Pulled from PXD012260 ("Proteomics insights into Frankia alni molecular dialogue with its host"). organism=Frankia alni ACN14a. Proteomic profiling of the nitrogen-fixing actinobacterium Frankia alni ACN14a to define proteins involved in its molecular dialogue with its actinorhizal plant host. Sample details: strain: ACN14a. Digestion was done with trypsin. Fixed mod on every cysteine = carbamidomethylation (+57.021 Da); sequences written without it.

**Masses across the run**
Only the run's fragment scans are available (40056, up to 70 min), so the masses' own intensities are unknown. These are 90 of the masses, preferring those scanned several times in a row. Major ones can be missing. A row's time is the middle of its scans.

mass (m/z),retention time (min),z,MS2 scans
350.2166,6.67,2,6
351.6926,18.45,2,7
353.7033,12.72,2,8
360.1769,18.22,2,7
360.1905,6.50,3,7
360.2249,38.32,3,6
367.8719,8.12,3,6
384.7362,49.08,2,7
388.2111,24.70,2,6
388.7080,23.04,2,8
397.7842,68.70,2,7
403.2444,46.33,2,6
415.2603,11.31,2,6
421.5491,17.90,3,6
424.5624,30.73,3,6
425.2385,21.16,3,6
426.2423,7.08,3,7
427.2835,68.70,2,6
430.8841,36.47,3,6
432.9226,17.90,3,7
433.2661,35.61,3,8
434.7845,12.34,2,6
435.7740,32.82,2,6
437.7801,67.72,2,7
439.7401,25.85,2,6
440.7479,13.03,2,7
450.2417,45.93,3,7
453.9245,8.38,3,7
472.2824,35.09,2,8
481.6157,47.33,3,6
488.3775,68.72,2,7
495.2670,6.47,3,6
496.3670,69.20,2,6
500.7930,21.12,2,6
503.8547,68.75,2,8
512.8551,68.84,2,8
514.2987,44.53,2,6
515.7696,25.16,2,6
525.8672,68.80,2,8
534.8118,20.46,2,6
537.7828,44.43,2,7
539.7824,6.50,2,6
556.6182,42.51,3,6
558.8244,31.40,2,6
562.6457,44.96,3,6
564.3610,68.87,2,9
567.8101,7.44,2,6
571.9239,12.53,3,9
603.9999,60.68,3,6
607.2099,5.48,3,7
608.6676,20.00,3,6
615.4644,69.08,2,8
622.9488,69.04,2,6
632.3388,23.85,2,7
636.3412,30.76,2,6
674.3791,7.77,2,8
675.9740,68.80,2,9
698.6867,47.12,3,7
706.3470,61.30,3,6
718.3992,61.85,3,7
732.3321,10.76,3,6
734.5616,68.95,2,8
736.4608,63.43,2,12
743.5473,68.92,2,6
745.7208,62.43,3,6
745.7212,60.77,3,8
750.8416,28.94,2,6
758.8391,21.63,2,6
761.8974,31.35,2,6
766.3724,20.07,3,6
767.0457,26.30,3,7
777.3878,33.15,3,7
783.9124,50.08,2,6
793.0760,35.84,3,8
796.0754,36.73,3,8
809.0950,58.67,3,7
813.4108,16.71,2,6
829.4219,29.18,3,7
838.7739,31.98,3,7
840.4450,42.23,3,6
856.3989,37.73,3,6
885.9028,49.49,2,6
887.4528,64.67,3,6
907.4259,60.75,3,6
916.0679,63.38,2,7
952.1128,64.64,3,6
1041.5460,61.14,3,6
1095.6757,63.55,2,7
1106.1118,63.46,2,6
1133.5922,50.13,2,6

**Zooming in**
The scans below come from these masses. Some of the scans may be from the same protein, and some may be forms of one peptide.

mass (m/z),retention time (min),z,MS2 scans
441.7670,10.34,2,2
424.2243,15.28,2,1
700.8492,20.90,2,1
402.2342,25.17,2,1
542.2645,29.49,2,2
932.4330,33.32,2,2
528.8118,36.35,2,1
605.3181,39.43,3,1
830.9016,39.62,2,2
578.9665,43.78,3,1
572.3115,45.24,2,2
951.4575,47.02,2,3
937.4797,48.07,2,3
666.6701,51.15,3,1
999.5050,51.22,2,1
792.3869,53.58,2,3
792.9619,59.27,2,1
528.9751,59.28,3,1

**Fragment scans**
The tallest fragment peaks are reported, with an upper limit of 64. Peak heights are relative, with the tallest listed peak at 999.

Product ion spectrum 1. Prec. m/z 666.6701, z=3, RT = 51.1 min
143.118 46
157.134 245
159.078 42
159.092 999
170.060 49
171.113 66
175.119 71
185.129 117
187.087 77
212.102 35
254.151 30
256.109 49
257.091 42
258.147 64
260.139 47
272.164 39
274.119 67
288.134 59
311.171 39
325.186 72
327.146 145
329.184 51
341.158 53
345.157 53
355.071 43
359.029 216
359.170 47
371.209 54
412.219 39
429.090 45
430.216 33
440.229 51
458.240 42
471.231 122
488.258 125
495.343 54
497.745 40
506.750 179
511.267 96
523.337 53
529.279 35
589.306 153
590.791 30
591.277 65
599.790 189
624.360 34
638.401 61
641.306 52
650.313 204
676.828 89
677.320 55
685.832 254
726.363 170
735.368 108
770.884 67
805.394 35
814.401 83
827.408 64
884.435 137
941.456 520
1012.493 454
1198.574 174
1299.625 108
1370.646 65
Interpretation: ALWSAVATWAGGTHTGANAR
Confidence in the match: firm, 99%
From: Serine-Carboxyl Peptidase (FRAAL0791, Q0RSK2)
Fragment assignments:
143.118 46 int. AV-CO
157.134 245 a2+
159.078 42 int. SA
159.092 999 immonium W
170.060 49 ?
171.113 66 int. AV
175.119 71 y1+
185.129 117 b2+
187.087 77 ?
212.102 35 ?
254.151 30 ?
256.109 49 int. WS-H2O
257.091 42 ?
258.147 64 int. SAV
260.139 47 int. TW-CO
272.164 39 ?
274.119 67 int. WS
288.134 59 int. TW
311.171 39 ?
325.186 72 ?
327.146 145 int. WSA-H2O
329.184 51 int. SAVA
341.158 53 ?
345.157 53 int. WSA
355.071 43 ?
359.029 216 ?
359.170 47 int. ATW
371.209 54 b3+
412.219 39 ?
429.090 45 ?
430.216 33 ?
440.229 51 b4-H2O+
458.240 42 b4+
471.231 122 y10++
488.258 125 y5+
495.343 54 ?
497.745 40 y11-H2O++
506.750 179 y11++
511.267 96 b5-H2O+
523.337 53 ?
529.279 35 b5+
589.306 153 y6+
590.791 30 y12-H2O++
591.277 65 y12-NH3++
599.790 189 y12++
624.360 34 ?
638.401 61 ?
641.306 52 y13-H2O++
650.313 204 y13++
676.828 89 y14-H2O++
677.320 55 y14-NH3++
685.832 254 y14++
726.363 170 y7+
735.368 108 y15++
770.884 67 y16++
805.394 35 y17-H2O++
814.401 83 y17++
827.408 64 y8+
884.435 137 y9+
941.456 520 y10+
1012.493 454 y11+
1198.574 174 y12+
1299.625 108 y13+
1370.646 65 y14+

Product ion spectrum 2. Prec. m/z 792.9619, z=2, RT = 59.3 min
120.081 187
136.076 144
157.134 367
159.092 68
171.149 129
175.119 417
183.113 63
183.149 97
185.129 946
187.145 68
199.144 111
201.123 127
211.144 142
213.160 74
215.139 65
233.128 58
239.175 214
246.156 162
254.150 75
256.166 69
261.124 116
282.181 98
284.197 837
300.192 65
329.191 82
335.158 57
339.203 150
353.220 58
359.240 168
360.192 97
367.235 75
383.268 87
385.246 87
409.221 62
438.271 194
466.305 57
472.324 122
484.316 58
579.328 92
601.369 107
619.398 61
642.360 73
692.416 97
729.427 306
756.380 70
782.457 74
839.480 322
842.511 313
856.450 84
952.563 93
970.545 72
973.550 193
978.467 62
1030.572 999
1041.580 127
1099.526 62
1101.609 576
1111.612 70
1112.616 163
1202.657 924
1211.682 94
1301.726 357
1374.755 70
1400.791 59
Interpretation: ALVVTAGMIQEILAR
Confidence in the match: firm, 99%
From: Transcriptional regulator (GntR-family) (FRAAL4852, Q0RG96)
Fragment assignments:
120.081 187 ?
136.076 144 ?
157.134 367 a2+
159.092 68 ?
171.149 129 int. VV-CO
175.119 417 y1+
183.113 63 int. VT-H2O
183.149 97 ?
185.129 946 b2+
187.145 68 ?
199.144 111 int. VV
201.123 127 int. VT
211.144 142 ?
213.160 74 int. LV
215.139 65 ?
233.128 58 ?
239.175 214 ?
246.156 162 y2+
254.150 75 ?
256.166 69 ?
261.124 116 ?
282.181 98 int. VVT-H2O
284.197 837 b3+
300.192 65 int. VVT
329.191 82 ?
335.158 57 ?
339.203 150 ?
353.220 58 ?
359.240 168 y3+
360.192 97 ?
367.235 75 ?
383.268 87 b4+
385.246 87 ?
409.221 62 ?
438.271 194 ?
466.305 57 b5-H2O+
472.324 122 y4+
484.316 58 b5+
579.328 92 ?
601.369 107 y5+
619.398 61 ?
642.360 73 y12-H2O++
692.416 97 ?
729.427 306 y6+
756.380 70 ?
782.457 74 ?
839.480 322 ?
842.511 313 y7+
856.450 84 ?
952.563 93 ?
970.545 72 ?
973.550 193 y8+
978.467 62 ?
1030.572 999 y9+
1041.580 127 ?
1099.526 62 ?
1101.609 576 y10+
1111.612 70 ?
1112.616 163 ?
1202.657 924 y11+
1211.682 94 ?
1301.726 357 y12+
1374.755 70 ?
1400.791 59 y13+

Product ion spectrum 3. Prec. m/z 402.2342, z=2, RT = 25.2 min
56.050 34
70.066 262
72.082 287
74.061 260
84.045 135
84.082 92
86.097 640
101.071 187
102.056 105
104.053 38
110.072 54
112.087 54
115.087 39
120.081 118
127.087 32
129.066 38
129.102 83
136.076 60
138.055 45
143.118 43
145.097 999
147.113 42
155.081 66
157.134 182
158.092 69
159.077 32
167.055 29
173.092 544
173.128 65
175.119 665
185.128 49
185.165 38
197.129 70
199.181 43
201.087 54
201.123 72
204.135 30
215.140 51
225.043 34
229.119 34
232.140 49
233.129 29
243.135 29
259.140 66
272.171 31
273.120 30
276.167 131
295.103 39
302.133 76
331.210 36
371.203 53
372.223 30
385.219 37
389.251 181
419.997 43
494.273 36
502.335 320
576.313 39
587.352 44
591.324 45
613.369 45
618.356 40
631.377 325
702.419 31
Interpretation: TAELLTR
Confidence in the match: firm, 99%
From: Transcriptional regulator (GntR-family) (FRAAL4852, Q0RG96)
Fragment assignments:
56.050 34 ?
70.066 262 ?
72.082 287 ?
74.061 260 a1+
84.045 135 immonium E-H2O
84.082 92 ?
86.097 640 immonium L/I
101.071 187 ?
102.056 105 immonium E
104.053 38 ?
110.072 54 ?
112.087 54 immonium R-NH3
115.087 39 ?
120.081 118 ?
127.087 32 ?
129.066 38 ?
129.102 83 ?
136.076 60 ?
138.055 45 ?
143.118 43 ?
145.097 999 a2+
147.113 42 ?
155.081 66 b2-H2O+
157.134 182 ?
158.092 69 y1-NH3+
159.077 32 ?
167.055 29 ?
173.092 544 b2+
173.128 65 ?
175.119 665 y1+
185.128 49 ?
185.165 38 ?
197.129 70 int. LT-H2O
199.181 43 ?
201.087 54 int. AE
201.123 72 ?
204.135 30 ?
215.140 51 int. LT
225.043 34 ?
229.119 34 ?
232.140 49 ?
233.129 29 ?
243.135 29 int. EL
259.140 66 y2-NH3+
272.171 31 ?
273.120 30 ?
276.167 131 y2+
295.103 39 ?
302.133 76 b3+
331.210 36 ?
371.203 53 ?
372.223 30 y3-NH3+
385.219 37 ?
389.251 181 y3+
419.997 43 ?
494.273 36 ?
502.335 320 y4+
576.313 39 ?
587.352 44 ?
591.324 45 ?
613.369 45 y5-H2O+
618.356 40 ?
631.377 325 y5+
702.419 31 y6+
Probably co-isolated: VRDLQPYVGR (3+, m/z 401.56): y2+ = 232.140, y3+ = 331.210, b3+ = 371.203, y4+ = 494.273, y5+ = 591.324

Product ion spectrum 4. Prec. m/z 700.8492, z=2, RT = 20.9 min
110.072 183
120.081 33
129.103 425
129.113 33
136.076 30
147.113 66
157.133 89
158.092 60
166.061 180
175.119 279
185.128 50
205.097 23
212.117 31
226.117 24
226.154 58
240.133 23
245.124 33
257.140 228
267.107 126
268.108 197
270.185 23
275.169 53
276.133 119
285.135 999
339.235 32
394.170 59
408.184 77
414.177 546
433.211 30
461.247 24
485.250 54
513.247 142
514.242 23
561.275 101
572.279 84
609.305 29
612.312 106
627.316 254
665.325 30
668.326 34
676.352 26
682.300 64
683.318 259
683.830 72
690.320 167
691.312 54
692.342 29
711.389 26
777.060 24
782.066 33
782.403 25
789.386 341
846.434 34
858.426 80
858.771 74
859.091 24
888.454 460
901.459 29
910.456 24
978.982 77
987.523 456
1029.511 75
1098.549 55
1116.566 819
Interpretation: FHEVVVEQSGNR
Confidence in the match: firm, 99%
From: Transcriptional regulator (GntR-family) (FRAAL4852, Q0RG96)
Fragment assignments:
110.072 183 immonium H
120.081 33 immonium F
129.103 425 ?
129.113 33 immonium R
136.076 30 ?
147.113 66 ?
157.133 89 ?
158.092 60 y1-NH3+
166.061 180 ?
175.119 279 y1+
185.128 50 ?
205.097 23 ?
212.117 31 ?
226.117 24 ?
226.154 58 ?
240.133 23 ?
245.124 33 ?
257.140 228 a2+
267.107 126 int. HE
268.108 197 ?
270.185 23 ?
275.169 53 ?
276.133 119 ?
285.135 999 b2+
339.235 32 ?
394.170 59 ?
408.184 77 ?
414.177 546 b3+
433.211 30 ?
461.247 24 ?
485.250 54 a4+
513.247 142 b4+
514.242 23 ?
561.275 101 y5+
572.279 84 ?
609.305 29 ?
612.312 106 b5+
627.316 254 y11++
665.325 30 ?
668.326 34 ?
676.352 26 ?
682.300 64 ?
683.318 259 ?
683.830 72 ?
690.320 167 y6+
691.312 54 ?
692.342 29 prec-NH3++
711.389 26 b6+
777.060 24 ?
782.066 33 ?
782.403 25 ?
789.386 341 y7+
846.434 34 ?
858.426 80 ?
858.771 74 ?
859.091 24 ?
888.454 460 y8+
901.459 29 ?
910.456 24 ?
978.982 77 ?
987.523 456 y9+
1029.511 75 ?
1098.549 55 y10-H2O+
1116.566 819 y10+

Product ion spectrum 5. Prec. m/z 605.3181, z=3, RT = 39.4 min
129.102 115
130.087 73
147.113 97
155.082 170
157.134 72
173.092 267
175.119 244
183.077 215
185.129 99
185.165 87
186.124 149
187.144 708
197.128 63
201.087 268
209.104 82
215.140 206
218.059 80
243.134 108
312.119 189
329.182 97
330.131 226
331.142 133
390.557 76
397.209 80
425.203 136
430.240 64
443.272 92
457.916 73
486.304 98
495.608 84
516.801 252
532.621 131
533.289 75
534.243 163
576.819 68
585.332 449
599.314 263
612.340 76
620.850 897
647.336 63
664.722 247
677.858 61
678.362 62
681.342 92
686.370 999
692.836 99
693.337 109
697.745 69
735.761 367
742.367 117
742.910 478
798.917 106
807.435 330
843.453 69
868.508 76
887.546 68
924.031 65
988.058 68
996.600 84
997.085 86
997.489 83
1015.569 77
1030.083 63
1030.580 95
Interpretation: EAELMAHFGVSRPTLR
Confidence in the match: firm, 99%
From: Transcriptional regulator (GntR-family) (FRAAL4852, Q0RG96)
Fragment assignments:
129.102 115 ?
130.087 73 ?
147.113 97 ?
155.082 170 ?
157.134 72 ?
173.092 267 a2+
175.119 244 y1+
183.077 215 b2-H2O+
185.129 99 ?
185.165 87 ?
186.124 149 y3-H2O++
187.144 708 int. TL-CO
197.128 63 int. TL-H2O
201.087 268 b2+
209.104 82 int. AH
215.140 206 int. TL
218.059 80 ?
243.134 108 int. EL
312.119 189 b3-H2O+
329.182 97 ?
330.131 226 b3+
331.142 133 ?
390.557 76 ?
397.209 80 ?
425.203 136 b4-H2O+
430.240 64 ?
443.272 92 y8++
457.916 73 ?
486.304 98 y4+
495.608 84 y13+++
516.801 252 y9++
532.621 131 ?
533.289 75 ?
534.243 163 ?
576.819 68 y10-NH3++
585.332 449 y10++
599.314 263 prec-H2O+++
612.340 76 y11-NH3++
620.850 897 y11++
647.336 63 ?
664.722 247 ?
677.858 61 y12-NH3++
678.362 62 y12-NH3++ iso1
681.342 92 ?
686.370 999 y12++
692.836 99 ?
693.337 109 ?
697.745 69 ?
735.761 367 ?
742.367 117 ?
742.910 478 y13++
798.917 106 y14-NH3++
807.435 330 y14++
843.453 69 ?
868.508 76 y8-NH3+
887.546 68 ?
924.031 65 ?
988.058 68 ?
996.600 84 ?
997.085 86 ?
997.489 83 ?
1015.569 77 y9-NH3+
1030.083 63 ?
1030.580 95 ?

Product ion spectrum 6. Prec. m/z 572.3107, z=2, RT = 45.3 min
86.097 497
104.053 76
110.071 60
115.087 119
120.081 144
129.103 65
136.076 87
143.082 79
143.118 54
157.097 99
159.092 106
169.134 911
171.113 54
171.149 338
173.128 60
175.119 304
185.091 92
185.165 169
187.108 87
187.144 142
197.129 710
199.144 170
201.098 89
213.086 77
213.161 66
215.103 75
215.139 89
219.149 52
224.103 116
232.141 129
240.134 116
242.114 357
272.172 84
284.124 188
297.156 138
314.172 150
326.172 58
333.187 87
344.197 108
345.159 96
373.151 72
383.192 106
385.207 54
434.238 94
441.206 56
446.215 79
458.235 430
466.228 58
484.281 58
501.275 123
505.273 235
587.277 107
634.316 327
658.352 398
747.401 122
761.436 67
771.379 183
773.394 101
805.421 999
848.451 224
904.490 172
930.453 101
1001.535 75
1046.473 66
Interpretation: AAPVFSLPEGR
Confidence in the match: firm, 99%
From: Transcriptional regulator (GntR-family) (FRAAL4852, Q0RG96)
Fragment assignments:
86.097 497 immonium L/I
104.053 76 ?
110.071 60 ?
115.087 119 a2+
120.081 144 immonium F
129.103 65 ?
136.076 87 ?
143.082 79 b2+
143.118 54 ?
157.097 99 ?
159.092 106 ?
169.134 911 ?
171.113 54 ?
171.149 338 ?
173.128 60 ?
175.119 304 y1+
185.091 92 ?
185.165 169 ?
187.108 87 ?
187.144 142 ?
197.129 710 ?
199.144 170 ?
201.098 89 ?
213.086 77 ?
213.161 66 ?
215.103 75 ?
215.139 89 ?
219.149 52 ?
224.103 116 ?
232.141 129 y2+
240.134 116 b3+
242.114 357 ?
272.172 84 ?
284.124 188 int. PEG
297.156 138 ?
314.172 150 ?
326.172 58 ?
333.187 87 ?
344.197 108 int. PVF
345.159 96 ?
373.151 72 ?
383.192 106 ?
385.207 54 ?
434.238 94 ?
441.206 56 y4-NH3+
446.215 79 ?
458.235 430 y4+
466.228 58 ?
484.281 58 ?
501.275 123 y9++
505.273 235 ?
587.277 107 ?
634.316 327 ?
658.352 398 y6+
747.401 122 ?
761.436 67 ?
771.379 183 ?
773.394 101 ?
805.421 999 y7+
848.451 224 ?
904.490 172 y8+
930.453 101 ?
1001.535 75 y9+
1046.473 66 ?

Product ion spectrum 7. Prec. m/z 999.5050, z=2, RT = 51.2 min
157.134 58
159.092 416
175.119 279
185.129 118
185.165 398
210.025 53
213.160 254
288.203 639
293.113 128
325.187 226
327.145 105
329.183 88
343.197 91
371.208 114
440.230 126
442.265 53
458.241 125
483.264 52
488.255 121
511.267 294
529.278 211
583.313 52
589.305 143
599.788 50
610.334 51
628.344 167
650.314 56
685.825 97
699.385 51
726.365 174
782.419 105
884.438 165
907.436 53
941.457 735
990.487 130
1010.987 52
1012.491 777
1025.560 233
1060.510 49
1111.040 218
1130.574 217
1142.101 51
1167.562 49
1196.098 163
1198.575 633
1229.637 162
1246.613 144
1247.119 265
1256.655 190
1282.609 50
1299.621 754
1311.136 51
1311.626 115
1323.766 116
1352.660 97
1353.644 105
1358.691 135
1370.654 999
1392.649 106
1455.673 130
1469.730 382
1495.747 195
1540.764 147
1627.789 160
The same neutral mass as scan 1, at another charge and at about the same time. Shared peaks include that scan's y10+, y11+, y12+, y12++, y13+, y13++, y14+ and y14++.
Interpretation: ALWSAVATWAGGTHTGANAR
Confidence in the match: firm, 99%
From: Serine-Carboxyl Peptidase (FRAAL0791, Q0RSK2)
Fragment assignments:
157.134 58 a2+
159.092 416 immonium W
175.119 279 y1+
185.129 118 b2+
185.165 398 ?
210.025 53 ?
213.160 254 ?
288.203 639 ?
293.113 128 ?
325.187 226 ?
327.145 105 ?
329.183 88 int. SAVA
343.197 91 int. AVAT
371.208 114 b3+
440.230 126 b4-H2O+
442.265 53 ?
458.241 125 b4+
483.264 52 ?
488.255 121 y5+
511.267 294 b5-H2O+
529.278 211 b5+
583.313 52 ?
589.305 143 y6+
599.788 50 y12++
610.334 51 b6-H2O+
628.344 167 b6+
650.314 56 y13++
685.825 97 y14++
699.385 51 b7+
726.365 174 y7+
782.419 105 b8-H2O+
884.438 165 y9+
907.436 53 y18++
941.457 735 y10+
990.487 130 prec-H2O++
1010.987 52 ?
1012.491 777 y11+
1025.560 233 ?
1060.510 49 ?
1111.040 218 ?
1130.574 217 ?
1142.101 51 ?
1167.562 49 ?
1196.098 163 ?
1198.575 633 y12+
1229.637 162 ?
1246.613 144 ?
1247.119 265 ?
1256.655 190 ?
1282.609 50 y13-NH3+
1299.621 754 y13+
1311.136 51 ?
1311.626 115 ?
1323.766 116 ?
1352.660 97 y14-H2O+
1353.644 105 y14-NH3+
1358.691 135 ?
1370.654 999 y14+
1392.649 106 ?
1455.673 130 ?
1469.730 382 y15+
1495.747 195 ?
1540.764 147 y16+
1627.789 160 y17+

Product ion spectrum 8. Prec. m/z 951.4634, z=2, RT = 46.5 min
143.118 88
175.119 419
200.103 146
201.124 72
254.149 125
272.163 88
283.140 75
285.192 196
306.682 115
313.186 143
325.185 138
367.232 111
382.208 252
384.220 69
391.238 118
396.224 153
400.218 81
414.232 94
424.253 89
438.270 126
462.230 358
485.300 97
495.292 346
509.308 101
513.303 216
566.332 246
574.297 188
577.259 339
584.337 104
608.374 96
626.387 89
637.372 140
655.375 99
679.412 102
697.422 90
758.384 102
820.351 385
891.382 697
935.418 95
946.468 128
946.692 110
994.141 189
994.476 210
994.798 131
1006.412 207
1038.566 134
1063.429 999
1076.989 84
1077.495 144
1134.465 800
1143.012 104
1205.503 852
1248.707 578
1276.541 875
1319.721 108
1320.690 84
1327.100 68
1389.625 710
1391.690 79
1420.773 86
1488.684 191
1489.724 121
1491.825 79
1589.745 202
Interpretation: AAGITVLAAAGDAGADDATDR
Confidence in the match: firm, 99%
From: Serine-Carboxyl Peptidase (FRAAL0791, Q0RSK2)
Fragment assignments:
143.118 88 ?
175.119 419 y1+
200.103 146 b3+
201.124 72 int. TV
254.149 125 ?
272.163 88 ?
283.140 75 ?
285.192 196 a4+
306.682 115 ?
313.186 143 b4+
325.185 138 ?
367.232 111 ?
382.208 252 ?
384.220 69 ?
391.238 118 ?
396.224 153 b5-H2O+
400.218 81 ?
414.232 94 b5+
424.253 89 ?
438.270 126 ?
462.230 358 y4+
485.300 97 ?
495.292 346 b6-H2O+
509.308 101 ?
513.303 216 b6+
566.332 246 ?
574.297 188 ?
577.259 339 y5+
584.337 104 ?
608.374 96 b7-H2O+
626.387 89 b7+
637.372 140 ?
655.375 99 ?
679.412 102 b8-H2O+
697.422 90 b8+
758.384 102 ?
820.351 385 y8+
891.382 697 y9+
935.418 95 ?
946.468 128 ?
946.692 110 ?
994.141 189 ?
994.476 210 ?
994.798 131 ?
1006.412 207 y10+
1038.566 134 ?
1063.429 999 y11+
1076.989 84 ?
1077.495 144 ?
1134.465 800 y12+
1143.012 104 ?
1205.503 852 y13+
1248.707 578 ?
1276.541 875 y14+
1319.721 108 ?
1320.690 84 ?
1327.100 68 ?
1389.625 710 y15+
1391.690 79 ?
1420.773 86 ?
1488.684 191 y16+
1489.724 121 ?
1491.825 79 ?
1589.745 202 y17+

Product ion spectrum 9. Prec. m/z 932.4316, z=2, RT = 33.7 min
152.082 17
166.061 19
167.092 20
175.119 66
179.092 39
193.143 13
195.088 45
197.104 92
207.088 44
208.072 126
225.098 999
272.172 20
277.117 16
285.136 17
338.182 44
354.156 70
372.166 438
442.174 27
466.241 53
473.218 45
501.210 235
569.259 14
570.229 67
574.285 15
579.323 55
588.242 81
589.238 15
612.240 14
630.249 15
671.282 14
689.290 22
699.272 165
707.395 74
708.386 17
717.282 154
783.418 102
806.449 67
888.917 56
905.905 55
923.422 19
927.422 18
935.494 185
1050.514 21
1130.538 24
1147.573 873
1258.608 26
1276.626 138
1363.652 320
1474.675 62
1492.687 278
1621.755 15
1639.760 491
Interpretation: SHFESEPDEVQLQYR
Confidence in the match: firm, 99%
From: Transcriptional regulator (GntR-family) (FRAAL4852, Q0RG96)
Fragment assignments:
152.082 17 ?
166.061 19 ?
167.092 20 ?
175.119 66 y1+
179.092 39 ?
193.143 13 ?
195.088 45 ?
197.104 92 a2+
207.088 44 b2-H2O+
208.072 126 ?
225.098 999 b2+
272.172 20 ?
277.117 16 int. FE
285.136 17 int. HF
338.182 44 y2+
354.156 70 b3-H2O+
372.166 438 b3+
442.174 27 ?
466.241 53 y3+
473.218 45 ?
501.210 235 b4+
569.259 14 int. PDEVQ
570.229 67 b5-H2O+
574.285 15 y9++
579.323 55 y4+
588.242 81 b5+
589.238 15 ?
612.240 14 ?
630.249 15 ?
671.282 14 ?
689.290 22 a6+
699.272 165 b6-H2O+
707.395 74 y5+
708.386 17 ?
717.282 154 b6+
783.418 102 ?
806.449 67 y6+
888.917 56 y14++
905.905 55 ?
923.422 19 prec-H2O++
927.422 18 ?
935.494 185 y7+
1050.514 21 y8+
1130.538 24 y9-NH3+
1147.573 873 y9+
1258.608 26 y10-H2O+
1276.626 138 y10+
1363.652 320 y11+
1474.675 62 y12-H2O+
1492.687 278 y12+
1621.755 15 y13-H2O+
1639.760 491 y13+

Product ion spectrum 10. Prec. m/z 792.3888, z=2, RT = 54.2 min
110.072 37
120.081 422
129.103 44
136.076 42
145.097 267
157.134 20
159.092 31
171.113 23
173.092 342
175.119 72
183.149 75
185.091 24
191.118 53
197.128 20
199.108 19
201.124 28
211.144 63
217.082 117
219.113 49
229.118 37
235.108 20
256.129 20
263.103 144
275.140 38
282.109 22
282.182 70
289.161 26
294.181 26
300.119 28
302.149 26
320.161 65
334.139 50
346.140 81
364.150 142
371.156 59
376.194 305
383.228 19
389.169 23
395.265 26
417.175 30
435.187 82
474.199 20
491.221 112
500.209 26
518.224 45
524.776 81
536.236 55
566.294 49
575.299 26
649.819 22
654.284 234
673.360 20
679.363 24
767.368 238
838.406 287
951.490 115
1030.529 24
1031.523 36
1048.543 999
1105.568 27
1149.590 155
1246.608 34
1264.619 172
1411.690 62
Interpretation: TAFDTPLALYDSGGR
Confidence in the match: firm, 99%
From: Serine-Carboxyl Peptidase (FRAAL0791, Q0RSK2)
Fragment assignments:
110.072 37 ?
120.081 422 immonium F
129.103 44 ?
136.076 42 immonium Y
145.097 267 a2+
157.134 20 ?
159.092 31 ?
171.113 23 int. TP-CO
173.092 342 b2+
175.119 72 y1+
183.149 75 int. PL-CO
185.091 24 ?
191.118 53 int. AF-CO
197.128 20 ?
199.108 19 int. TP
201.124 28 ?
211.144 63 int. PL
217.082 117 int. DT
219.113 49 int. AF
229.118 37 ?
235.108 20 int. FD-CO
256.129 20 ?
263.103 144 int. FD
275.140 38 ?
282.109 22 ?
282.182 70 int. PLA
289.161 26 y3+
294.181 26 ?
300.119 28 ?
302.149 26 b3-H2O+
320.161 65 b3+
334.139 50 int. AFD
346.140 81 int. FDT-H2O
364.150 142 int. FDT
371.156 59 ?
376.194 305 y4+
383.228 19 int. TPLA
389.169 23 ?
395.265 26 int. PLAL
417.175 30 b4-H2O+
435.187 82 b4+
474.199 20 y5-NH3+
491.221 112 y5+
500.209 26 ?
518.224 45 b5-H2O+
524.776 81 y10++
536.236 55 b5+
566.294 49 y11-H2O++
575.299 26 y11++
649.819 22 ?
654.284 234 y6+
673.360 20 int. PLALYD
679.363 24 ?
767.368 238 y7+
838.406 287 y8+
951.490 115 y9+
1030.529 24 y10-H2O+
1031.523 36 y10-NH3+
1048.543 999 y10+
1105.568 27 ?
1149.590 155 y11+
1246.608 34 y12-H2O+
1264.619 172 y12+
1411.690 62 y13+

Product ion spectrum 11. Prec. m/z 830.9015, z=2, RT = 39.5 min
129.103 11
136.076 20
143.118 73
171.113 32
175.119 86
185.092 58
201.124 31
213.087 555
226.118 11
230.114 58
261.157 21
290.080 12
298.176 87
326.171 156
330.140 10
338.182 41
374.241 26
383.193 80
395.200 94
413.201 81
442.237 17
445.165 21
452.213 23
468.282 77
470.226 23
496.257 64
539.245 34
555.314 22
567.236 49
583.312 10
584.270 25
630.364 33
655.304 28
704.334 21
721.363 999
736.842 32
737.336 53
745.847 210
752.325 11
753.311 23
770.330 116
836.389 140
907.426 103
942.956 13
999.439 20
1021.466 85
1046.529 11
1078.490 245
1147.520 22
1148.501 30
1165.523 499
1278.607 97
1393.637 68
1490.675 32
Interpretation: GLPDISGNADPQTGYR
Confidence in the match: firm, 99%
From: Serine-Carboxyl Peptidase (FRAAL0791, Q0RSK2)
Fragment assignments:
129.103 11 ?
136.076 20 immonium Y
143.118 73 a2+
171.113 32 b2+
175.119 86 y1+
185.092 58 int. PD-CO
201.124 31 int. IS
213.087 555 int. PD
226.118 11 int. PQ
230.114 58 int. QT
261.157 21 ?
290.080 12 ?
298.176 87 ?
326.171 156 int. LPD
330.140 10 int. SGNA
338.182 41 y2+
374.241 26 ?
383.193 80 b4+
395.200 94 y3+
413.201 81 int. PDIS
442.237 17 ?
445.165 21 ?
452.213 23 ?
468.282 77 ?
470.226 23 int. PDISG
496.257 64 ?
539.245 34 ?
555.314 22 a6+
567.236 49 ?
583.312 10 b6+
584.270 25 int. PDISGN
630.364 33 ?
655.304 28 ?
704.334 21 y6-NH3+
721.363 999 y6+
736.842 32 y14-H2O++
737.336 53 ?
745.847 210 y14++
752.325 11 ?
753.311 23 ?
770.330 116 ?
836.389 140 y7+
907.426 103 y8+
942.956 13 ?
999.439 20 ?
1021.466 85 y9+
1046.529 11 ?
1078.490 245 y10+
1147.520 22 ?
1148.501 30 ?
1165.523 499 y11+
1278.607 97 y12+
1393.637 68 y13+
1490.675 32 y14+

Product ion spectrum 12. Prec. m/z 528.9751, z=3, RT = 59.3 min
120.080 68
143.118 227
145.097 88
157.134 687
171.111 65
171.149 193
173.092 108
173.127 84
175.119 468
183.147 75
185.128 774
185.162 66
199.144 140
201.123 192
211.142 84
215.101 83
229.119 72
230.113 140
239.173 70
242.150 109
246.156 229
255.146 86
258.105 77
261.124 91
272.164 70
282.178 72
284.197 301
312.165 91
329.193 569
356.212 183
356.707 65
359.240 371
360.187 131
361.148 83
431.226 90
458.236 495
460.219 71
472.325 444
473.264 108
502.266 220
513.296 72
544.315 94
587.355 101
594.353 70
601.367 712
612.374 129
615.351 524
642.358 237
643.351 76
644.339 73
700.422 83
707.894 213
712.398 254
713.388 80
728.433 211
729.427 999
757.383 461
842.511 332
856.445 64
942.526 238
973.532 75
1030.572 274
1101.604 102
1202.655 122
The same neutral mass as scan 2, in a different charge state and at about the same time. Recurring here: that scan's y3+, y4+, y5+, y6+, y7+, y9+, y10+ and y11+.
Interpretation: ALVVTAGMIQEILAR
Confidence in the match: firm, 99%
From: Transcriptional regulator (GntR-family) (FRAAL4852, Q0RG96)
Fragment assignments:
120.080 68 ?
143.118 227 ?
145.097 88 int. TA-CO
157.134 687 a2+
171.111 65 ?
171.149 193 int. VV-CO
173.092 108 int. TA
173.127 84 int. VT-CO
175.119 468 y1+
183.147 75 ?
185.128 774 b2+
185.162 66 ?
199.144 140 int. VV
201.123 192 int. VT
211.142 84 ?
215.101 83 ?
229.119 72 ?
230.113 140 int. TAG
239.173 70 ?
242.150 109 int. IQ
246.156 229 y2+
255.146 86 ?
258.105 77 ?
261.124 91 ?
272.164 70 ?
282.178 72 ?
284.197 301 b3+
312.165 91 ?
329.193 569 ?
356.212 183 y6-H2O++
356.707 65 y6-NH3++
359.240 371 y3+
360.187 131 ?
361.148 83 ?
431.226 90 ?
458.236 495 ?
460.219 71 ?
472.325 444 y4+
473.264 108 ?
502.266 220 ?
513.296 72 ?
544.315 94 ?
587.355 101 ?
594.353 70 ?
601.367 712 y5+
612.374 129 b7+
615.351 524 ?
642.358 237 y12-H2O++
643.351 76 ?
644.339 73 ?
700.422 83 ?
707.894 213 ?
712.398 254 y6-NH3+
713.388 80 ?
728.433 211 ?
729.427 999 y6+
757.383 461 ?
842.511 332 y7+
856.445 64 ?
942.526 238 ?
973.532 75 ?
1030.572 274 y9+
1101.604 102 y10+
1202.655 122 y11+

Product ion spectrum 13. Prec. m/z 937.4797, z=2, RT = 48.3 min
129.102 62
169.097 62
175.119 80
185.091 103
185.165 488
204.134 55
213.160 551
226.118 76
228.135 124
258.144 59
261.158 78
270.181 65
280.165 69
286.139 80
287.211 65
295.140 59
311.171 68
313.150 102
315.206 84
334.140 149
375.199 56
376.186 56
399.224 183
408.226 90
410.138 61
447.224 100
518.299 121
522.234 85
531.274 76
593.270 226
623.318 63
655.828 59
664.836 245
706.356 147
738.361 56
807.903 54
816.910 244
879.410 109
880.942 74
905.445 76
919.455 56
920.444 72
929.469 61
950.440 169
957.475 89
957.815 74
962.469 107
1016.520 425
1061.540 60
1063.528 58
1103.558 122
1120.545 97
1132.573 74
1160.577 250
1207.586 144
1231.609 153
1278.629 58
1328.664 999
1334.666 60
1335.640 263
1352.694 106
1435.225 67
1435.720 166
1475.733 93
Interpretation: LVADFPAGSPNVIACGGTK
Confidence in the match: firm, 99%
From: Serine-Carboxyl Peptidase (FRAAL0791, Q0RSK2)
Fragment assignments:
129.102 62 y1-H2O+
169.097 62 int. PA
175.119 80 ?
185.091 103 int. SP
185.165 488 a2+
204.134 55 ?
213.160 551 b2+
226.118 76 int. PAG
228.135 124 ?
258.144 59 ?
261.158 78 ?
270.181 65 ?
280.165 69 ?
286.139 80 int. VAD
287.211 65 ?
295.140 59 ?
311.171 68 int. PNV
313.150 102 int. PAGS
315.206 84 ?
334.140 149 int. ADF
375.199 56 ?
376.186 56 ?
399.224 183 b4+
408.226 90 ?
410.138 61 ?
447.224 100 ?
518.299 121 ?
522.234 85 y5+
531.274 76 ?
593.270 226 y6+
623.318 63 ?
655.828 59 y14-H2O++
664.836 245 y14++
706.356 147 y7+
738.361 56 ?
807.903 54 ?
816.910 244 ?
879.410 109 ?
880.942 74 y18++
905.445 76 ?
919.455 56 ?
920.444 72 ?
929.469 61 ?
950.440 169 ?
957.475 89 ?
957.815 74 ?
962.469 107 ?
1016.520 425 y10+
1061.540 60 ?
1063.528 58 ?
1103.558 122 y11+
1120.545 97 ?
1132.573 74 ?
1160.577 250 y12+
1207.586 144 ?
1231.609 153 y13+
1278.629 58 ?
1328.664 999 y14+
1334.666 60 ?
1335.640 263 ?
1352.694 106 ?
1435.225 67 ?
1435.720 166 ?
1475.733 93 y15+
Probably co-isolated: AGIPSIGASGIAGDGSDLTSK (2+, m/z 937.47): y9+ = 879.410, y10+ = 950.440, y11+ = 1063.528, y12+ = 1120.545, y13+ = 1207.586, y15+ = 1335.640

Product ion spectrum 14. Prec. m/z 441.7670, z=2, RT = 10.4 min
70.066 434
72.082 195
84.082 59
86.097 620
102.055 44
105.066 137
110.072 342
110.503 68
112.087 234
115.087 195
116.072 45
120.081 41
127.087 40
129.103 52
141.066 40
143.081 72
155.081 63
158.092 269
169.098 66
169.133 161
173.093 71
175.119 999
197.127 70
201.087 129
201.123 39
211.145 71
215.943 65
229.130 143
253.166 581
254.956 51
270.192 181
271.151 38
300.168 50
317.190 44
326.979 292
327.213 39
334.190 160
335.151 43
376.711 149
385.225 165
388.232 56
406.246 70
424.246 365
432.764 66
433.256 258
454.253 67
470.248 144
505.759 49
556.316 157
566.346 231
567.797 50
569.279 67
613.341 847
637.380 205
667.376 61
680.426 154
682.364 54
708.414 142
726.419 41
Interpretation: LRGPAAAAR
Confidence in the match: firm, 99%
From: Serine-Carboxyl Peptidase (FRAAL0791, Q0RSK2)
Fragment assignments:
70.066 434 immonium P
72.082 195 ?
84.082 59 ?
86.097 620 immonium L/I
102.055 44 ?
105.066 137 ?
110.072 342 ?
110.503 68 ?
112.087 234 immonium R-NH3
115.087 195 int. AA-CO
116.072 45 ?
120.081 41 ?
127.087 40 int. GP-CO
129.103 52 ?
141.066 40 ?
143.081 72 int. AA
155.081 63 int. GP
158.092 269 y1-NH3+
169.098 66 int. PA
169.133 161 ?
173.093 71 ?
175.119 999 y1+
197.127 70 ?
201.087 129 ?
201.123 39 ?
211.145 71 ?
215.943 65 ?
229.130 143 y2-NH3+
253.166 581 b2-NH3+
254.956 51 ?
270.192 181 b2+
271.151 38 ?
300.168 50 y3-NH3+
317.190 44 y3+
326.979 292 ?
327.213 39 b3+
334.190 160 ?
335.151 43 ?
376.711 149 y8-NH3++
385.225 165 y8++
388.232 56 y4+
406.246 70 ?
424.246 365 ?
432.764 66 prec-H2O++
433.256 258 prec-NH3++
454.253 67 ?
470.248 144 ?
505.759 49 ?
556.316 157 y6+
566.346 231 b6+
567.797 50 ?
569.279 67 ?
613.341 847 y7+
637.380 205 b7+
667.376 61 ?
680.426 154 ?
682.364 54 ?
708.414 142 b8+
726.419 41 ?

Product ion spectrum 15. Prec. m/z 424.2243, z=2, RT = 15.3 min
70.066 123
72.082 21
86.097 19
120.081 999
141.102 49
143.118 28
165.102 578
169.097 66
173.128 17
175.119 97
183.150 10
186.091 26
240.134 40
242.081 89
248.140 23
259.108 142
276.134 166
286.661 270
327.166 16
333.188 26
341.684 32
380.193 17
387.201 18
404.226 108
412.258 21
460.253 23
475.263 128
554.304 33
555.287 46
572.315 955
Interpretation: FQPAASAR
Confidence in the match: firm, 99%
From: Serine-Carboxyl Peptidase (FRAAL0791, Q0RSK2)
Fragment assignments:
70.066 123 immonium P
72.082 21 ?
86.097 19 ?
120.081 999 immonium F
141.102 49 int. PA-CO
143.118 28 ?
165.102 578 ?
169.097 66 int. PA
173.128 17 ?
175.119 97 y1+
183.150 10 ?
186.091 26 ?
240.134 40 int. PAA
242.081 89 ?
248.140 23 a2+
259.108 142 b2-NH3+
276.134 166 b2+
286.661 270 y6++
327.166 16 int. PAAS
333.188 26 y3+
341.684 32 y7-H2O++
380.193 17 ?
387.201 18 y4-NH3+
404.226 108 y4+
412.258 21 ?
460.253 23 ?
475.263 128 y5+
554.304 33 y6-H2O+
555.287 46 y6-NH3+
572.315 955 y6+

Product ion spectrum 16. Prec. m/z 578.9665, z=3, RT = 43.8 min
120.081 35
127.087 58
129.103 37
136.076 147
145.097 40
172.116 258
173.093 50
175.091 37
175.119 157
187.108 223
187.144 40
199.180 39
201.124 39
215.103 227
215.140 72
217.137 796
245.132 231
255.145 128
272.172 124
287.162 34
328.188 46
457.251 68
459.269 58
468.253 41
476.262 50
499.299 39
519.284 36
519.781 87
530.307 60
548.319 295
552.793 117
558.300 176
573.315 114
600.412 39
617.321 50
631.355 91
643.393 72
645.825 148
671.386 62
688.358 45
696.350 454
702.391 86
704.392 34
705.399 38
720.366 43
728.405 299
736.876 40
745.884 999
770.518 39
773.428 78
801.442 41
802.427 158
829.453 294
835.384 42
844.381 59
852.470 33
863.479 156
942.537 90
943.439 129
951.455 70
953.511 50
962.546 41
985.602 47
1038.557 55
Interpretation: MIVTGELRDGDYLPR
Confidence in the match: firm, 99%
From: Transcriptional regulator (GntR-family) (FRAAL4852, Q0RG96)
Fragment assignments:
120.081 35 ?
127.087 58 ?
129.103 37 ?
136.076 147 immonium Y
145.097 40 ?
172.116 258 ?
173.093 50 ?
175.091 37 ?
175.119 157 y1+
187.108 223 ?
187.144 40 ?
199.180 39 ?
201.124 39 int. VT
215.103 227 ?
215.140 72 ?
217.137 796 a2+
245.132 231 b2+
255.145 128 y2-NH3+
272.172 124 y2+
287.162 34 ?
328.188 46 ?
457.251 68 ?
459.269 58 ?
468.253 41 ?
476.262 50 ?
499.299 39 ?
519.284 36 ?
519.781 87 ?
530.307 60 y4-H2O+
548.319 295 y4+
552.793 117 y9++
558.300 176 ?
573.315 114 ?
600.412 39 ?
617.321 50 y10++
631.355 91 ?
643.393 72 ?
645.825 148 y11++
671.386 62 ?
688.358 45 ?
696.350 454 y12++
702.391 86 ?
704.392 34 ?
705.399 38 ?
720.366 43 y6+
728.405 299 ?
736.876 40 y13-H2O++
745.884 999 y13++
770.518 39 ?
773.428 78 ?
801.442 41 ?
802.427 158 y14++
829.453 294 ?
835.384 42 ?
844.381 59 ?
852.470 33 ?
863.479 156 ?
942.537 90 ?
943.439 129 ?
951.455 70 ?
953.511 50 ?
962.546 41 ?
985.602 47 ?
1038.557 55 ?
Probably co-isolated: DVLTGLTANPR (2+, m/z 578.82): b2+ = 215.103, b3+ = 328.188, y4+ = 457.251, y5+ = 558.300, y6+ = 671.386, y7+ = 728.405, y8+ = 829.453, y9+ = 942.537

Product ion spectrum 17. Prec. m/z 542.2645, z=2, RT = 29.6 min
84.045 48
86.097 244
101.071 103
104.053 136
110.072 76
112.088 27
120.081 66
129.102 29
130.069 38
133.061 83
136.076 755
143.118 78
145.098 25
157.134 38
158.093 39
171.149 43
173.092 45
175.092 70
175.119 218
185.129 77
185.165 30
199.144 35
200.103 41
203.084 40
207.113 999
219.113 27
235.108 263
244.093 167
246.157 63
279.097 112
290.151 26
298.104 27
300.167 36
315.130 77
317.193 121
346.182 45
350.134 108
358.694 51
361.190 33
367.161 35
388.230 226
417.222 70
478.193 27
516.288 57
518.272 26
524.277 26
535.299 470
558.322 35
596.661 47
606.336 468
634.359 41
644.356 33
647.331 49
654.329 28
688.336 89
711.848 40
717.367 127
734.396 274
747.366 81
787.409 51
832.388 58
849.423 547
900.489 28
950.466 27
Interpretation: AYDQAFAAAR
Confidence in the match: firm, 99%
From: Serine-Carboxyl Peptidase (FRAAL0791, Q0RSK2)
Fragment assignments:
84.045 48 immonium Q-NH3
86.097 244 ?
101.071 103 immonium Q
104.053 136 ?
110.072 76 ?
112.088 27 immonium R-NH3
120.081 66 immonium F
129.102 29 ?
130.069 38 ?
133.061 83 ?
136.076 755 immonium Y
143.118 78 ?
145.098 25 ?
157.134 38 ?
158.093 39 y1-NH3+
171.149 43 ?
173.092 45 ?
175.092 70 ?
175.119 218 y1+
185.129 77 ?
185.165 30 ?
199.144 35 ?
200.103 41 int. QA
203.084 40 ?
207.113 999 a2+
219.113 27 int. AF
235.108 263 b2+
244.093 167 int. DQ
246.157 63 y2+
279.097 112 int. YD
290.151 26 int. AFA
298.104 27 ?
300.167 36 y3-NH3+
315.130 77 int. DQA
317.193 121 y3+
346.182 45 ?
350.134 108 b3+
358.694 51 ?
361.190 33 int. AFAA
367.161 35 ?
388.230 226 y4+
417.222 70 ?
478.193 27 b4+
516.288 57 ?
518.272 26 y5-NH3+
524.277 26 ?
535.299 470 y5+
558.322 35 ?
596.661 47 ?
606.336 468 y6+
634.359 41 ?
644.356 33 ?
647.331 49 ?
654.329 28 ?
688.336 89 ?
711.848 40 ?
717.367 127 y7-NH3+
734.396 274 y7+
747.366 81 ?
787.409 51 ?
832.388 58 y8-NH3+
849.423 547 y8+
900.489 28 ?
950.466 27 ?

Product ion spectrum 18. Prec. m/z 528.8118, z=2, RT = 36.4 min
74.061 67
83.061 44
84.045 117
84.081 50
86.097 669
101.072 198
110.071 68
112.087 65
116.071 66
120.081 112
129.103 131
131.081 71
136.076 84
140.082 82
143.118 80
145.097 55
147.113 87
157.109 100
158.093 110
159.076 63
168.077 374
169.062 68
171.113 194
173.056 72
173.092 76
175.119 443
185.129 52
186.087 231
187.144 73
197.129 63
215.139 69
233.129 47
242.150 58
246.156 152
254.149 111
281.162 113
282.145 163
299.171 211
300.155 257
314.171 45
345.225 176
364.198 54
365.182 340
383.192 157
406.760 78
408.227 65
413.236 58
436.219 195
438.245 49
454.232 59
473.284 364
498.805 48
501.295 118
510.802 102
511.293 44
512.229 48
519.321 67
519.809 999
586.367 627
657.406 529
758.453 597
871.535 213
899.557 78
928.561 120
Interpretation: QGLTALQVAR
Confidence in the match: firm, 99%
From: Serine-Carboxyl Peptidase (FRAAL0791, Q0RSK2)
Fragment assignments:
74.061 67 immonium T
83.061 44 ?
84.045 117 immonium Q-NH3
84.081 50 ?
86.097 669 immonium L/I
101.072 198 a1+
110.071 68 ?
112.087 65 immonium R-NH3
116.071 66 ?
120.081 112 ?
129.103 131 ?
131.081 71 ?
136.076 84 ?
140.082 82 ?
143.118 80 int. GL-CO
145.097 55 int. TA-CO
147.113 87 ?
157.109 100 y1-H2O+
158.093 110 a2+
159.076 63 ?
168.077 374 b2-H2O+
169.062 68 b2-NH3+
171.113 194 int. GL
173.056 72 ?
173.092 76 int. TA
175.119 443 y1+
185.129 52 int. AL
186.087 231 b2+
187.144 73 int. LT-CO
197.129 63 int. LT-H2O
215.139 69 int. LT
233.129 47 ?
242.150 58 int. LQ
246.156 152 y2+
254.149 111 ?
281.162 113 b3-H2O+
282.145 163 b3-NH3+
299.171 211 b3+
300.155 257 ?
314.171 45 ?
345.225 176 y3+
364.198 54 ?
365.182 340 ?
383.192 157 b4-NH3+
406.760 78 ?
408.227 65 ?
413.236 58 ?
436.219 195 ?
438.245 49 ?
454.232 59 b5-NH3+
473.284 364 y4+
498.805 48 ?
501.295 118 ?
510.802 102 ?
511.293 44 ?
512.229 48 ?
519.321 67 ?
519.809 999 prec-H2O++
586.367 627 y5+
657.406 529 y6+
758.453 597 y7+
871.535 213 y8+
899.557 78 ?
928.561 120 y9+

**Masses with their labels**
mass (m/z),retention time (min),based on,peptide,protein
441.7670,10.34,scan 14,LRGPAAAAR,Serine-Carboxyl Peptidase (Q0RSK2)
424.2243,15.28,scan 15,FQPAASAR,Serine-Carboxyl Peptidase (Q0RSK2)
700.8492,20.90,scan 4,FHEVVVEQSGNR,Transcriptional regulator (GntR-family) (Q0RG96)
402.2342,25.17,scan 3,TAELLTR,Transcriptional regulator (GntR-family) (Q0RG96)
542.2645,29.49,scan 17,AYDQAFAAAR,Serine-Carboxyl Peptidase (Q0RSK2)
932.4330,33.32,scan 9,SHFESEPDEVQLQYR,Transcriptional regulator (GntR-family) (Q0RG96)
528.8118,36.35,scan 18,QGLTALQVAR,Serine-Carboxyl Peptidase (Q0RSK2)
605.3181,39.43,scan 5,EAELMAHFGVSRPTLR,Transcriptional regulator (GntR-family) (Q0RG96)
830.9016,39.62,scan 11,GLPDISGNADPQTGYR,Serine-Carboxyl Peptidase (Q0RSK2)
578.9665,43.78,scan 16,MIVTGELRDGDYLPR,Transcriptional regulator (GntR-family) (Q0RG96)
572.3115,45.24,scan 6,AAPVFSLPEGR,Transcriptional regulator (GntR-family) (Q0RG96)
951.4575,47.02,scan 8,AAGITVLAAAGDAGADDATDR,Serine-Carboxyl Peptidase (Q0RSK2)
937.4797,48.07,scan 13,LVADFPAGSPNVIACGGTK,Serine-Carboxyl Peptidase (Q0RSK2)
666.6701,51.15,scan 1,ALWSAVATWAGGTHTGANAR,Serine-Carboxyl Peptidase (Q0RSK2)
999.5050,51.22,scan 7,ALWSAVATWAGGTHTGANAR,Serine-Carboxyl Peptidase (Q0RSK2)
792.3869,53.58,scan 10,TAFDTPLALYDSGGR,Serine-Carboxyl Peptidase (Q0RSK2)
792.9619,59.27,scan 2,ALVVTAGMIQEILAR,Transcriptional regulator (GntR-family) (Q0RG96)
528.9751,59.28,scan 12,ALVVTAGMIQEILAR,Transcriptional regulator (GntR-family) (Q0RG96)

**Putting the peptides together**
- Scans 1, 7, 8, 10, 11, 13, 14, 15, 17 and 18: 9 peptides of Serine-Carboxyl Peptidase (FRAAL0791, Q0RSK2). These scans cover residues 72-95, 130-147, 275-324, 370-385 and 510-529 of its 544 residues.
- Scans 2, 3, 4, 5, 6, 9, 12 and 16: 7 peptides of Transcriptional regulator (GntR-family) (FRAAL4852, Q0RG96). These scans cover residues 2-12, 22-28, 33-63, 167-193 and 201-215 of its 265 residues.